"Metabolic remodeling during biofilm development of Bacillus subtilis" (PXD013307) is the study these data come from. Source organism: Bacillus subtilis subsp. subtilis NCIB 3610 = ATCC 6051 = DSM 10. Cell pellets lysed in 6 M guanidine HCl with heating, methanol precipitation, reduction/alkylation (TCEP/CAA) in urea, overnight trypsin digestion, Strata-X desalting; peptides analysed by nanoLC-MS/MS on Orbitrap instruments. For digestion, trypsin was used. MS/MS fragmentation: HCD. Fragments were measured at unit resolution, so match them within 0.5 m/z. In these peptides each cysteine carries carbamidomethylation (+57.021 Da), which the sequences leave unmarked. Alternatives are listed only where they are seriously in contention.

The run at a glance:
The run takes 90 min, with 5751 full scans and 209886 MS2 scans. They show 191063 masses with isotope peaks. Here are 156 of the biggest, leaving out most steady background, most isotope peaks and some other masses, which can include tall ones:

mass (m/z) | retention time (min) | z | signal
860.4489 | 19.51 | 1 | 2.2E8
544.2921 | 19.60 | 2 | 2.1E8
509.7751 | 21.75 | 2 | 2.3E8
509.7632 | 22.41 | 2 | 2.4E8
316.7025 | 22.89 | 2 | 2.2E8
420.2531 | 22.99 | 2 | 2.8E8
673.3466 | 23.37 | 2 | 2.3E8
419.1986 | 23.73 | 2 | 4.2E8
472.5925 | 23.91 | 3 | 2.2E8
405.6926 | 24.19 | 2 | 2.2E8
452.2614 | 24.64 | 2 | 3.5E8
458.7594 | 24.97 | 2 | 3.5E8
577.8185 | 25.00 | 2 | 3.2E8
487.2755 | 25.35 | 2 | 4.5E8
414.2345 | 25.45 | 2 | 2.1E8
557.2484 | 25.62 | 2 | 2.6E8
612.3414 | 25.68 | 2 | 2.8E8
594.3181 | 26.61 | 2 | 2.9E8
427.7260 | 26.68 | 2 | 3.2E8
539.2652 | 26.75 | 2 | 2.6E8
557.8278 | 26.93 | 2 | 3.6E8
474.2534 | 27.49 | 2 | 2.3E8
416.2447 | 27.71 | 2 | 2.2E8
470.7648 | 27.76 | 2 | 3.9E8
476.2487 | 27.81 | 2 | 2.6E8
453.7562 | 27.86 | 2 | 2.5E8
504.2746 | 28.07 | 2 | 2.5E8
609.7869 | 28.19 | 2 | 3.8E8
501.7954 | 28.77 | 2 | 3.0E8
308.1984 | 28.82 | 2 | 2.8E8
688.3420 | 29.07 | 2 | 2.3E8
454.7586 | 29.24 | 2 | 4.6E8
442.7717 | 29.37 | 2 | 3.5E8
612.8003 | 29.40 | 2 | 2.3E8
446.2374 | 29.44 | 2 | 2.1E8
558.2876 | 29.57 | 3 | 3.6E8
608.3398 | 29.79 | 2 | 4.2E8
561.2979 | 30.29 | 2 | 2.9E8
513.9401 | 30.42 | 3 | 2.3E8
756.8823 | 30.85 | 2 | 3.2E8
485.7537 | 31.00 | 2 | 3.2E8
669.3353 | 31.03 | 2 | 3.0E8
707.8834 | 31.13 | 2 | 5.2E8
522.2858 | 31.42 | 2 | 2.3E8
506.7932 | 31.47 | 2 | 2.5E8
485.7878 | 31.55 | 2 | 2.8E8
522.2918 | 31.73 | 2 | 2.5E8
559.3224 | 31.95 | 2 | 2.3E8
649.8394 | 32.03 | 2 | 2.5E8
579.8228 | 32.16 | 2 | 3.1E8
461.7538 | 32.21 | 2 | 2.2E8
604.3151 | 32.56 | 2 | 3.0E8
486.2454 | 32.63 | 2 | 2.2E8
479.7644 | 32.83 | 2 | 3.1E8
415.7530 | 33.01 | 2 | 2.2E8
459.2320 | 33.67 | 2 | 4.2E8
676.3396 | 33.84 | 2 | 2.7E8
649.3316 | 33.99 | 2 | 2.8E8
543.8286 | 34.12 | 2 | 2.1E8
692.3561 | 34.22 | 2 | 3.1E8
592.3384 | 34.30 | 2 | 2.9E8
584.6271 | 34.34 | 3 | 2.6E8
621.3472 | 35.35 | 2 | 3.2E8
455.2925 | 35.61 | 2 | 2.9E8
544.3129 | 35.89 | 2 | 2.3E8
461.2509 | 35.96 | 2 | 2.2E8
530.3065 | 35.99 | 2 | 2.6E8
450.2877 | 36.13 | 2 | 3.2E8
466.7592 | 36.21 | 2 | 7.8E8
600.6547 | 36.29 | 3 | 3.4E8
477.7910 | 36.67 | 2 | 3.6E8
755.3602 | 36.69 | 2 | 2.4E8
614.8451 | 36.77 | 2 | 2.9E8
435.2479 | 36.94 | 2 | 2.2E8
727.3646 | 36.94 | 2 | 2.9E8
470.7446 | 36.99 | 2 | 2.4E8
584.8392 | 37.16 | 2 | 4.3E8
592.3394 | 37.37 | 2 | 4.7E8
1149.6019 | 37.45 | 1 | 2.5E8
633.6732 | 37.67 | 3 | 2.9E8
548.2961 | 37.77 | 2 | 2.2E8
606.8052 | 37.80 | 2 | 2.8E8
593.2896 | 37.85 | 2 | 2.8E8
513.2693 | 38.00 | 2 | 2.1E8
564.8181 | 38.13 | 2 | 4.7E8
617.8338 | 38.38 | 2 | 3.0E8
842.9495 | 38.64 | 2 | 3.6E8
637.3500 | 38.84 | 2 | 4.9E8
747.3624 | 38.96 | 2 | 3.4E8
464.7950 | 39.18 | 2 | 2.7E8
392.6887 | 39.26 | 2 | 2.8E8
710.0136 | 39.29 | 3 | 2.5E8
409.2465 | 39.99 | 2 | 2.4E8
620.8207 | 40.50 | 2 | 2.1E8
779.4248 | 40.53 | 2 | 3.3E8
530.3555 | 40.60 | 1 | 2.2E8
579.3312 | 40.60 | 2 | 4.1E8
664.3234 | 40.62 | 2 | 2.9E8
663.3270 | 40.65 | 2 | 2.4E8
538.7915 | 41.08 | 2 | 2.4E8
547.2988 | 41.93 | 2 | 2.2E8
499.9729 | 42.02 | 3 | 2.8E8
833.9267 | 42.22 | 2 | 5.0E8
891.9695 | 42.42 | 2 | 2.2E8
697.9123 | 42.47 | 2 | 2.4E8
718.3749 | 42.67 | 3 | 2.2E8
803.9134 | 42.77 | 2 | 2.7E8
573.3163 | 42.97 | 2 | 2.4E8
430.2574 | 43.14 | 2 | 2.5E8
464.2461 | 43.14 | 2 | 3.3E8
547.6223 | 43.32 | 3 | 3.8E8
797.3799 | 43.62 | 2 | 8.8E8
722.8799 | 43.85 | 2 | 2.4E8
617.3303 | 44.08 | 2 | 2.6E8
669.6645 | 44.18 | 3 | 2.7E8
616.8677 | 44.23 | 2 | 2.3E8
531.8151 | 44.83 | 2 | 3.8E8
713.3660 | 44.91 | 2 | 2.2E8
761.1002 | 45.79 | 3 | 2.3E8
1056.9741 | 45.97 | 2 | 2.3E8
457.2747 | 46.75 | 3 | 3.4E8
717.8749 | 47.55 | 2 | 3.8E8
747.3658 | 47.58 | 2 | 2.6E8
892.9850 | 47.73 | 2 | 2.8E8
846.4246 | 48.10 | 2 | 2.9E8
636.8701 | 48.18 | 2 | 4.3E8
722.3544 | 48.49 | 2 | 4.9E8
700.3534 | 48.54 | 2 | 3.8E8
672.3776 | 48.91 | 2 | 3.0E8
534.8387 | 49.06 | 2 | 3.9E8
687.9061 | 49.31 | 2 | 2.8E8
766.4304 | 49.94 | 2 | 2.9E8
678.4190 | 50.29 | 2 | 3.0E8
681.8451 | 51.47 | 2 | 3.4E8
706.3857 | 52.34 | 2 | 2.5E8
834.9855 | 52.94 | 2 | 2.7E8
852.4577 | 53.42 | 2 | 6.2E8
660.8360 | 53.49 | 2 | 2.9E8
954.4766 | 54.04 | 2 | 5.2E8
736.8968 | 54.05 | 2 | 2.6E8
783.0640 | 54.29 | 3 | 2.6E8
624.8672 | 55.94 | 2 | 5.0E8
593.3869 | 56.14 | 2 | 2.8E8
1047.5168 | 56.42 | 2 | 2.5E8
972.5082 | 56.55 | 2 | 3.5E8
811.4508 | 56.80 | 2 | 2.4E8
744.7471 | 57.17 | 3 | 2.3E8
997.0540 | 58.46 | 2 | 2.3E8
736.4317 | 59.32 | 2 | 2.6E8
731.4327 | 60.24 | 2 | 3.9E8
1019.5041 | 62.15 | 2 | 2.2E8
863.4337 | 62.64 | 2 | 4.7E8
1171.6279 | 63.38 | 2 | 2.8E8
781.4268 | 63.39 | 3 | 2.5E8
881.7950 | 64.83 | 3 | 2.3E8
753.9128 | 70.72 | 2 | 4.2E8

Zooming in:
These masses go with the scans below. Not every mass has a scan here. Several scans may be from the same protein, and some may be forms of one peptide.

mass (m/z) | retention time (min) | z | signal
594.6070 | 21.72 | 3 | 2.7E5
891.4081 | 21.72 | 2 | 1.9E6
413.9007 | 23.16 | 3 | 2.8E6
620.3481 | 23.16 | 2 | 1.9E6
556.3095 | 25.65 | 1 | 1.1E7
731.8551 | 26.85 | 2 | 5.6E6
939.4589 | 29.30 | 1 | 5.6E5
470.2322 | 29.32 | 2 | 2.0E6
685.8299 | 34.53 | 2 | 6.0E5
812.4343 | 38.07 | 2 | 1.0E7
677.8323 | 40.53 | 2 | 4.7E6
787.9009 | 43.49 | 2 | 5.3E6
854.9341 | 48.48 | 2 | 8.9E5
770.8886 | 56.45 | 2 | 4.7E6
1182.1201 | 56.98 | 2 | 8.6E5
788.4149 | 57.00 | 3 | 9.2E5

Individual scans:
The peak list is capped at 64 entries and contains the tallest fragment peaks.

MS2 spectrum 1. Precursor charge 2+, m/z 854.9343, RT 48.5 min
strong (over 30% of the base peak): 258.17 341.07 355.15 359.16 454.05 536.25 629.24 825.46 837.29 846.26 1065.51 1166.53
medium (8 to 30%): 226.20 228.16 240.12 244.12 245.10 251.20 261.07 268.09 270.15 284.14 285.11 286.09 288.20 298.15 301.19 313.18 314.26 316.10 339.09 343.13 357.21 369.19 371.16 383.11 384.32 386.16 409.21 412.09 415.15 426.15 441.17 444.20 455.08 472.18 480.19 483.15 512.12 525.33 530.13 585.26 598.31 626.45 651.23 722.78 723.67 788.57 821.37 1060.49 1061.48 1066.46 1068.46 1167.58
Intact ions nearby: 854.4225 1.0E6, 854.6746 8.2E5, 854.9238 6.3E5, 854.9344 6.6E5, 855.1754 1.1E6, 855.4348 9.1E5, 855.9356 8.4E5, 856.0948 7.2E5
Best match: ADATIATPFAVDFQNK [99%]
Annotation: y2 at 261.07; y4 at 536.25; y5 at 651.23; y7 at 821.37; y9 at 1065.51; y10 at 1166.53; b3 at 258.17; b4 at 359.16; b5 at 472.18; y2-NH3 at 244.12; y3-H2O at 371.16; b3-H2O at 240.12; b4-H2O at 341.07; b6-H2O at 525.33; a5 at 444.20; prec-H2O(2+) at 846.26; y9 iso1 at 1066.46; y10 iso1 at 1167.58

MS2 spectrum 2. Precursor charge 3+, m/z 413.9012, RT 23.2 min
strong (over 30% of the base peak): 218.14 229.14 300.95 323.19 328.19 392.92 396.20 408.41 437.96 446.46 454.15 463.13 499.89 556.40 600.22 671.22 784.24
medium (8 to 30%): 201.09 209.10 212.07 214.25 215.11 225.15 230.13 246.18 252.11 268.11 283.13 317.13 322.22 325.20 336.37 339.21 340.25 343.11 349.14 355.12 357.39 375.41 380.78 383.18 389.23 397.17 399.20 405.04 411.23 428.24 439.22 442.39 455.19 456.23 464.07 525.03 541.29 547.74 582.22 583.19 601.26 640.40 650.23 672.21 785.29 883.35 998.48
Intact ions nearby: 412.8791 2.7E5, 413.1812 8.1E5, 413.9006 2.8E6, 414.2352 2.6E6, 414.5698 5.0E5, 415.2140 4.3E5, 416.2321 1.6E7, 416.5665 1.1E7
Best match: KIDVIAHNMAK [99%]
Annotation: y2 at 218.14; y3 at 349.14; y4 at 463.13; y5 at 600.22; y5(2+) at 300.95; y6 at 671.22; y6(2+) at 336.37; y7 at 784.24; y7(2+) at 392.92; y8 at 883.35; y8(2+) at 442.39; y9 at 998.48; y9(2+) at 499.89; y10(2+) at 556.40; b4 at 456.23; b6 at 640.40; b7(2+) at 389.23; b8(2+) at 446.46; y5-NH3 at 583.19; b4-NH3 at 439.22; a4 at 428.24; y2-NH3 or y5(3+) at 201.09; y4 iso1 at 464.07; y5 iso1 at 601.26; y6 iso1 at 672.21; y7 iso1 at 785.29

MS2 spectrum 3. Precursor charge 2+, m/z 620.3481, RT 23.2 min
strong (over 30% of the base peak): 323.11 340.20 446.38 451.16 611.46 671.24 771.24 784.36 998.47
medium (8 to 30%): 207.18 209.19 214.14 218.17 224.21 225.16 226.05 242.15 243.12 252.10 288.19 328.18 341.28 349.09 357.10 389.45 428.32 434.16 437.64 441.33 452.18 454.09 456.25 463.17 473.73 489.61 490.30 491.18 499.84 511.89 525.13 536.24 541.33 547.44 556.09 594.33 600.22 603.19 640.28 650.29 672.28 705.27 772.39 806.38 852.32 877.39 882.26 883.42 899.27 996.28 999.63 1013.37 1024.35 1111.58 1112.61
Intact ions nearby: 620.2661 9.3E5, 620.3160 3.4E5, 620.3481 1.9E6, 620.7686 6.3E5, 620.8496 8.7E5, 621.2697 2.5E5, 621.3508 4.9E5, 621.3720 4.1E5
The same neutral mass as scan 2, in a different charge state and at about the same time. Recurring here: that scan's y3, y4, y5, y6, y7, y8, y9 and y9(2+).
Best match: KIDVIAHNMAK [99%]
Annotation: y2 at 218.17; y3 at 349.09; y4 at 463.17; y5 at 600.22; y6 at 671.24; y7 at 784.36; y8 at 883.42; y9 at 998.47; y9(2+) at 499.84; y10 at 1111.58; b2 at 242.15; b3 at 357.10; b4 at 456.25; b6 at 640.28; b8(2+) at 446.38; b2-H2O at 224.21; b3-NH3 at 340.20; a2 at 214.14; a4 at 428.32; a5 at 541.33; prec-H2O(2+) at 611.46; y6 iso1 at 672.28; y9 iso1 at 999.63; y10 iso1 at 1112.61

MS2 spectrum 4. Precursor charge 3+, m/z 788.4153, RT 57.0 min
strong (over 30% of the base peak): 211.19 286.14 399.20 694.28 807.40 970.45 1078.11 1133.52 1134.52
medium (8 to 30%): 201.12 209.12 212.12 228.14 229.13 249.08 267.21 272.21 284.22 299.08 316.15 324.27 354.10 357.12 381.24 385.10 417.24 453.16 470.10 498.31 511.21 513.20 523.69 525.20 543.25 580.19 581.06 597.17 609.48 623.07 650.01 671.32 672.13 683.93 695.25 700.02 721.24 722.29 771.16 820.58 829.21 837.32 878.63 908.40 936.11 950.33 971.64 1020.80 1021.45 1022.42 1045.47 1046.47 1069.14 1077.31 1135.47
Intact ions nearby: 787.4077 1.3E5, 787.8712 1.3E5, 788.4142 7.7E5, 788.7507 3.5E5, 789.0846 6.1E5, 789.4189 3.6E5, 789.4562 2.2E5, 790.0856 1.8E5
Best match: QAQTVIVGTGTDFPNIAFLNEK [60%]
Annotation: y6 at 721.24; y9 at 1045.47; b8(2+) at 399.20; b5-NH3 at 511.21

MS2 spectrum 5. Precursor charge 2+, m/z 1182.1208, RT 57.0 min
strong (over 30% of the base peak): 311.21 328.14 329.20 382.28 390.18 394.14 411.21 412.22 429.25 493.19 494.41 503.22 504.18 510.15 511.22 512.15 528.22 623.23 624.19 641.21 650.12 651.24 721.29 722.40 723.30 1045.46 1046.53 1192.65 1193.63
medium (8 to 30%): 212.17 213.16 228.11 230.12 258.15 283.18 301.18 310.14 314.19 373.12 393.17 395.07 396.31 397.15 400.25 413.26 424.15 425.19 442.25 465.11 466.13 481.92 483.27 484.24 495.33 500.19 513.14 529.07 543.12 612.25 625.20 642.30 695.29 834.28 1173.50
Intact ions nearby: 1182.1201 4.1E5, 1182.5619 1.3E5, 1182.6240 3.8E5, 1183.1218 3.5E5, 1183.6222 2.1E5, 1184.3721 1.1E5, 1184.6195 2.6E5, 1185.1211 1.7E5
Best match: QAQTVIVGTGTDFPNIAFLNEK [99%]
Annotation: y3 at 390.18; y4 at 503.22; y6 at 721.29; y7 at 834.28; y9 at 1045.46; y10 at 1192.65; b3 at 328.14; b4 at 429.25; b5 at 528.22; b6 at 641.21; y2-H2O at 258.15; y3-NH3 at 373.12; b3-H2O at 310.14; b4-H2O at 411.21; b5-H2O at 510.15; b5-NH3 at 511.22; b6-H2O at 623.23; a5 at 500.19; b5 iso1 at 529.07; y9 iso1 at 1046.53

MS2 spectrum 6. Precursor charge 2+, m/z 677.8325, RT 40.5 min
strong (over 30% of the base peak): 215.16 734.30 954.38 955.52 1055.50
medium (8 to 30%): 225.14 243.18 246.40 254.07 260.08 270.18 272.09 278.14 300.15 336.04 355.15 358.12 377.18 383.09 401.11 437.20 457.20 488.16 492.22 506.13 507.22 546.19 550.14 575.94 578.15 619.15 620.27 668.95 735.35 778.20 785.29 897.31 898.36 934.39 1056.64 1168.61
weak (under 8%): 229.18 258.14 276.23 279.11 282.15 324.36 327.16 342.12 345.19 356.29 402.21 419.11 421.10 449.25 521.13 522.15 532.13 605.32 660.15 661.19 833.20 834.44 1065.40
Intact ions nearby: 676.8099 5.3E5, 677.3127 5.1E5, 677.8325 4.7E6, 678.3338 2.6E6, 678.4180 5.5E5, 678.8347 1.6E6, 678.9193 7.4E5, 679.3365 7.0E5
Best match: GELTGYDIEVMK [99%]
Annotation: y2 at 278.14; y3 at 377.18; y4 at 506.13; y5 at 619.15; y6 at 734.30; y7 at 897.31; y7(2+) at 449.25; y8 at 954.38; y9 at 1055.50; y10 at 1168.61; b3 at 300.15; b4 at 401.11; y2-H2O at 260.08; y4-H2O at 488.16; b3-H2O at 282.15; b4-H2O at 383.09; a3 at 272.09; prec-H2O(2+) at 668.95; b4 iso1 at 402.21; y4 iso1 at 507.22; y5 iso1 at 620.27; y6 iso1 at 735.35; y7 iso1 at 898.36; y8 iso1 at 955.52; y9 iso1 at 1056.64

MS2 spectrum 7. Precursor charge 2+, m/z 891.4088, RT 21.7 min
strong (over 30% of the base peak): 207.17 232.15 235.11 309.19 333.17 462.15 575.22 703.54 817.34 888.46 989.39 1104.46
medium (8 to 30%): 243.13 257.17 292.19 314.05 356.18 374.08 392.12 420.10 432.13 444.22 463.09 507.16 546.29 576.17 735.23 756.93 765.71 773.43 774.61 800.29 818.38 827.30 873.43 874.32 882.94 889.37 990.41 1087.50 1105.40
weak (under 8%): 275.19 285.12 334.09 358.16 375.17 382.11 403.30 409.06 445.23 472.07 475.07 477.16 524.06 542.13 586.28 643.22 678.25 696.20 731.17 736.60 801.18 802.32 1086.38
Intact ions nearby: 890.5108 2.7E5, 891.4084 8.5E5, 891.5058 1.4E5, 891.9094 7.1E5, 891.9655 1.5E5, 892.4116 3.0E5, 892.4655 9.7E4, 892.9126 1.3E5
Best match: YAGQGSNDTANQIETGR [99%]
Annotation: y2 at 232.15; y3 at 333.17; y4 at 462.15; y5 at 575.22; y7 at 817.34; y8 at 888.46; y9 at 989.39; y10 at 1104.46; y15(2+) at 774.61; b2 at 235.11; b3 at 292.19; b4 at 420.10; b5 at 477.16; b7 at 678.25; y4-H2O at 444.22; y7-NH3 at 800.29; y10-H2O at 1086.38; y10-NH3 at 1087.50; b6-H2O at 546.29; a2 at 207.17; a4 at 392.12; y4 iso1 at 463.09; y5 iso1 at 576.17; y7 iso1 at 818.38; y8 iso1 at 889.37; y9 iso1 at 990.41; y10 iso1 at 1105.40

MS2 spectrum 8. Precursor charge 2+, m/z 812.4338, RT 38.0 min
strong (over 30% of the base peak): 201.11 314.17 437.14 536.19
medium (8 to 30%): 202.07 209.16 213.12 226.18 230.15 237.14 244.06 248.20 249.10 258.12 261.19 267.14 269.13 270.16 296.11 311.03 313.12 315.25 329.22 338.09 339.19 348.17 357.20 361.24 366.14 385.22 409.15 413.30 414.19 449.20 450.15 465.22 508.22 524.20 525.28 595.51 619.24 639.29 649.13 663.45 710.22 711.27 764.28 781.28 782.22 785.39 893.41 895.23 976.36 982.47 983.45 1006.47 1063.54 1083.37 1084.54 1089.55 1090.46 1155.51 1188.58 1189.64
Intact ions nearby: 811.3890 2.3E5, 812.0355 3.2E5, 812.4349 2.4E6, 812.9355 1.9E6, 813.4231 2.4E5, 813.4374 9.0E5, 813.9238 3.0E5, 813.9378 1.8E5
Best match: TVIVGATSNAADYITK [99%]
Annotation: y2 at 248.20; y3 at 361.24; y4 at 524.20; y5 at 639.29; y6 at 710.22; y7 at 781.28; y8 at 895.23; y9 at 982.47; y10 at 1083.37; b2 at 201.11; b3 at 314.17; b4 at 413.30; y2-H2O at 230.15; b3-H2O at 296.11; a4 at 385.22; y4 iso1 at 525.28

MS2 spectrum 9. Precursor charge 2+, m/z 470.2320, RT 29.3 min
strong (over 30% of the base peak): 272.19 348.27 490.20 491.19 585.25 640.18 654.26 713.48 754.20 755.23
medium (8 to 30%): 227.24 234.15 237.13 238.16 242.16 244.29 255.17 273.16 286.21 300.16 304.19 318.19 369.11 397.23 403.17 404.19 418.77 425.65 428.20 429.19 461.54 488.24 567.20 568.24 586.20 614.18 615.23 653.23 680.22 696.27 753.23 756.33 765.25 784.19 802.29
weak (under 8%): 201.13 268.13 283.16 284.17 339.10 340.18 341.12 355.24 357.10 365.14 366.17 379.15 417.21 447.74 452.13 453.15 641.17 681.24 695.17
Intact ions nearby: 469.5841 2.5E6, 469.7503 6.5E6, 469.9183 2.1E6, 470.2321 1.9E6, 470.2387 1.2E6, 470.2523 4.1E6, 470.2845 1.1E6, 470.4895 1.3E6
Best match: WLGADYSK [99%]
Annotation: y2 at 234.15; y3 at 397.23; y6 at 640.18; y7 at 753.23; b2 at 300.16; b3 at 357.10; b4 at 428.20; y3-H2O at 379.15; b3-H2O at 339.10; a2 at 272.19; y6 iso1 at 641.17

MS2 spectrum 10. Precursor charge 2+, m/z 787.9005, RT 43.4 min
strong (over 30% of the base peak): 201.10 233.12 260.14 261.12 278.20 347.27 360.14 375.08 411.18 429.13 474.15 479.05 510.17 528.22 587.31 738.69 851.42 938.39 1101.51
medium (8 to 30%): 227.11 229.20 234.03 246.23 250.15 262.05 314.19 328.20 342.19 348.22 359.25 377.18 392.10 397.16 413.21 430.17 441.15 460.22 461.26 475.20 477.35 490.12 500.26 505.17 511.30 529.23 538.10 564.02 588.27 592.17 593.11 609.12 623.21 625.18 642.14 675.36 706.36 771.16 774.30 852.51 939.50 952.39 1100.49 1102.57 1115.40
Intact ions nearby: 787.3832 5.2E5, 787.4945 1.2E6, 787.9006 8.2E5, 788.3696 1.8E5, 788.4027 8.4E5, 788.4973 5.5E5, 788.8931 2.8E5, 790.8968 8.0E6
Best match: VPYNYSPMYITVK [99%]
Annotation: y2 at 246.23; y3 at 347.27; y4 at 460.22; y5 at 623.21; y7 at 851.42; y8 at 938.39; y9 at 1101.51; b3 at 360.14; b4 at 474.15; b8 at 952.39; b9 at 1115.40; b3-H2O at 342.19; b6-H2O at 706.36; b4 iso1 at 475.20; y7 iso1 at 852.51; y8 iso1 at 939.50; y9 iso1 at 1102.57

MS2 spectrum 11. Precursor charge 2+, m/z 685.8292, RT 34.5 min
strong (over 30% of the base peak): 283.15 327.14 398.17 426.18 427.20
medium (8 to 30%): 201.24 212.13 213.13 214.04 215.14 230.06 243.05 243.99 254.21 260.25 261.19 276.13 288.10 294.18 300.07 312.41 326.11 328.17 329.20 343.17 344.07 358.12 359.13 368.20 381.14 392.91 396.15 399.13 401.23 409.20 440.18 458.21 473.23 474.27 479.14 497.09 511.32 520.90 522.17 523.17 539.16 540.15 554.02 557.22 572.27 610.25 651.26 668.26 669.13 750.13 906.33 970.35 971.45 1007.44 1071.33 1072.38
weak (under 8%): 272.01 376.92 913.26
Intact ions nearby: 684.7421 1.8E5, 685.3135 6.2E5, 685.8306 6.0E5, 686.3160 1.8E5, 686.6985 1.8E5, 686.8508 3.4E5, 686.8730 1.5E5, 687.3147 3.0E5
Against scan 6, the neutral mass is about 15.99 Da heavier. Shared peaks include that scan's b3 and b4. Moved by the same mass: scan 6's y2 to 294.18, y4 to 522.17, y6 to 750.13, y7 to 913.26, y8 to 970.35.
Best match: GELTGYDIEVM(+15.99)K [90%]
Annotation: y2 at 294.18; y4 at 522.17; y6 at 750.13; y7 at 913.26; y8 at 970.35; y9 at 1071.33; b3 at 300.07; b4 at 401.23; b5 at 458.21; y2-H2O at 276.13; b5-H2O at 440.18; a3 at 272.01; y8 iso1 at 971.45; y9 iso1 at 1072.38

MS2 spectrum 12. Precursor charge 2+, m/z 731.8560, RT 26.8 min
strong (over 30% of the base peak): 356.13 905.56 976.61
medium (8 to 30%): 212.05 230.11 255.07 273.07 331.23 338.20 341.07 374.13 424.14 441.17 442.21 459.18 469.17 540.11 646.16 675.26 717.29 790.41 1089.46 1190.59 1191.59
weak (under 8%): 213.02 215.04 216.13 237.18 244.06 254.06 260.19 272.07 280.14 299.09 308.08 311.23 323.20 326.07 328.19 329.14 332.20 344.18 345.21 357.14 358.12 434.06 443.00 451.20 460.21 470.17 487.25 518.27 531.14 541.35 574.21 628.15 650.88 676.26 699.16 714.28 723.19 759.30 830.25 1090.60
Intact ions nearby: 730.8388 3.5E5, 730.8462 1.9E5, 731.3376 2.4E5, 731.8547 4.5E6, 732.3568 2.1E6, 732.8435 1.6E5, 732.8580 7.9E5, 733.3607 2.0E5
Best match: GSQTLADDTDQAIK [99%]
Annotation: y2 at 260.19; y3 at 331.23; y4 at 459.18; y5 at 574.21; y6 at 675.26; y7 at 790.41; y8 at 905.56; y9 at 976.61; y10 at 1089.46; y11 at 1190.59; b3 at 273.07; b4 at 374.13; b5 at 487.25; y4-H2O at 441.17; y4-NH3 at 442.21; b3-H2O at 255.07; b4-H2O at 356.13; b5-H2O at 469.17; b6-H2O at 540.11; y4 iso1 at 460.21; y6 iso1 at 676.26; y10 iso1 at 1090.60; y11 iso1 at 1191.59

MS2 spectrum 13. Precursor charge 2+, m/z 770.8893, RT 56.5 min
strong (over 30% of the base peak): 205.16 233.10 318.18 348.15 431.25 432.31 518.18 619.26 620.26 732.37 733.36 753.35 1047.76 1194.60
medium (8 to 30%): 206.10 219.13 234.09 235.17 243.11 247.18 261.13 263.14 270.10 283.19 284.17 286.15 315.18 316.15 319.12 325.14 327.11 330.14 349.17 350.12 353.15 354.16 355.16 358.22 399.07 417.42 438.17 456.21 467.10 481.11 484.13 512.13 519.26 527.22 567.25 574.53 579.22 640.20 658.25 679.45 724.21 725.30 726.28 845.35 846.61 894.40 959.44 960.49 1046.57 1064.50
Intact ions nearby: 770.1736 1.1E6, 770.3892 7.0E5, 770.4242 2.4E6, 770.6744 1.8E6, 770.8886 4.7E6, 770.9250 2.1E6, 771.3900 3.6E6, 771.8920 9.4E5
Best match: TMDFSNLLTSLGNK [99%]
Annotation: y2 at 261.13; y3 at 318.18; y4 at 431.25; y5 at 518.18; y6 at 619.26; y7 at 732.37; y8 at 845.35; y9 at 959.44; y10 at 1046.57; b2 at 233.10; b3 at 348.15; y2-H2O at 243.11; b3-H2O at 330.14; a2 at 205.16; a4 at 467.10; a8 at 894.40

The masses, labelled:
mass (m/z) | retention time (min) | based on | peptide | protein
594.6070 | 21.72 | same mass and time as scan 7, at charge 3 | YAGQGSNDTANQIETGR | tcyJ
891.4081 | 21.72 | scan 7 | YAGQGSNDTANQIETGR | tcyJ
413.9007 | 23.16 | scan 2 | KIDVIAHNMAK | tcyJ
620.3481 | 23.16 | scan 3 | KIDVIAHNMAK | tcyJ
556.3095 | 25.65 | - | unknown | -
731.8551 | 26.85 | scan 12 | GSQTLADDTDQAIK | tcyJ
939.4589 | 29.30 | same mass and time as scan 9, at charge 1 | WLGADYSK | tcyJ
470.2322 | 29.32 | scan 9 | WLGADYSK | tcyJ
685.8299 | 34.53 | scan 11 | GELTGYDIEVM(+15.99)K | tcyJ
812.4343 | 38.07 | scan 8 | TVIVGATSNAADYITK | tcyJ
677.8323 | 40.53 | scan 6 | GELTGYDIEVMK | tcyJ
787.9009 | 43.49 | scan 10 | VPYNYSPMYITVK | tcyJ
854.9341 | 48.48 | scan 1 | ADATIATPFAVDFQNK | tcyJ
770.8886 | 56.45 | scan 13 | TMDFSNLLTSLGNK | tcyJ
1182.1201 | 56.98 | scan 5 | QAQTVIVGTGTDFPNIAFLNEK | tcyJ
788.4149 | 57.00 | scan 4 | QAQTVIVGTGTDFPNIAFLNEK (uncertain) | tcyJ, if the peptide is right

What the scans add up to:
- Scans 1, 2, 3, 5, 6, 7, 8, 9, 10, 11, 12 and 13: 10 peptides of L-cystine-binding protein TcyJ (tcyJ, O34406). These scans cover residues 31-64, 79-103, 116-128, 144-159, 172-204, 229-242 and 257-264 of its 269 residues. Scan 4 may belong here too.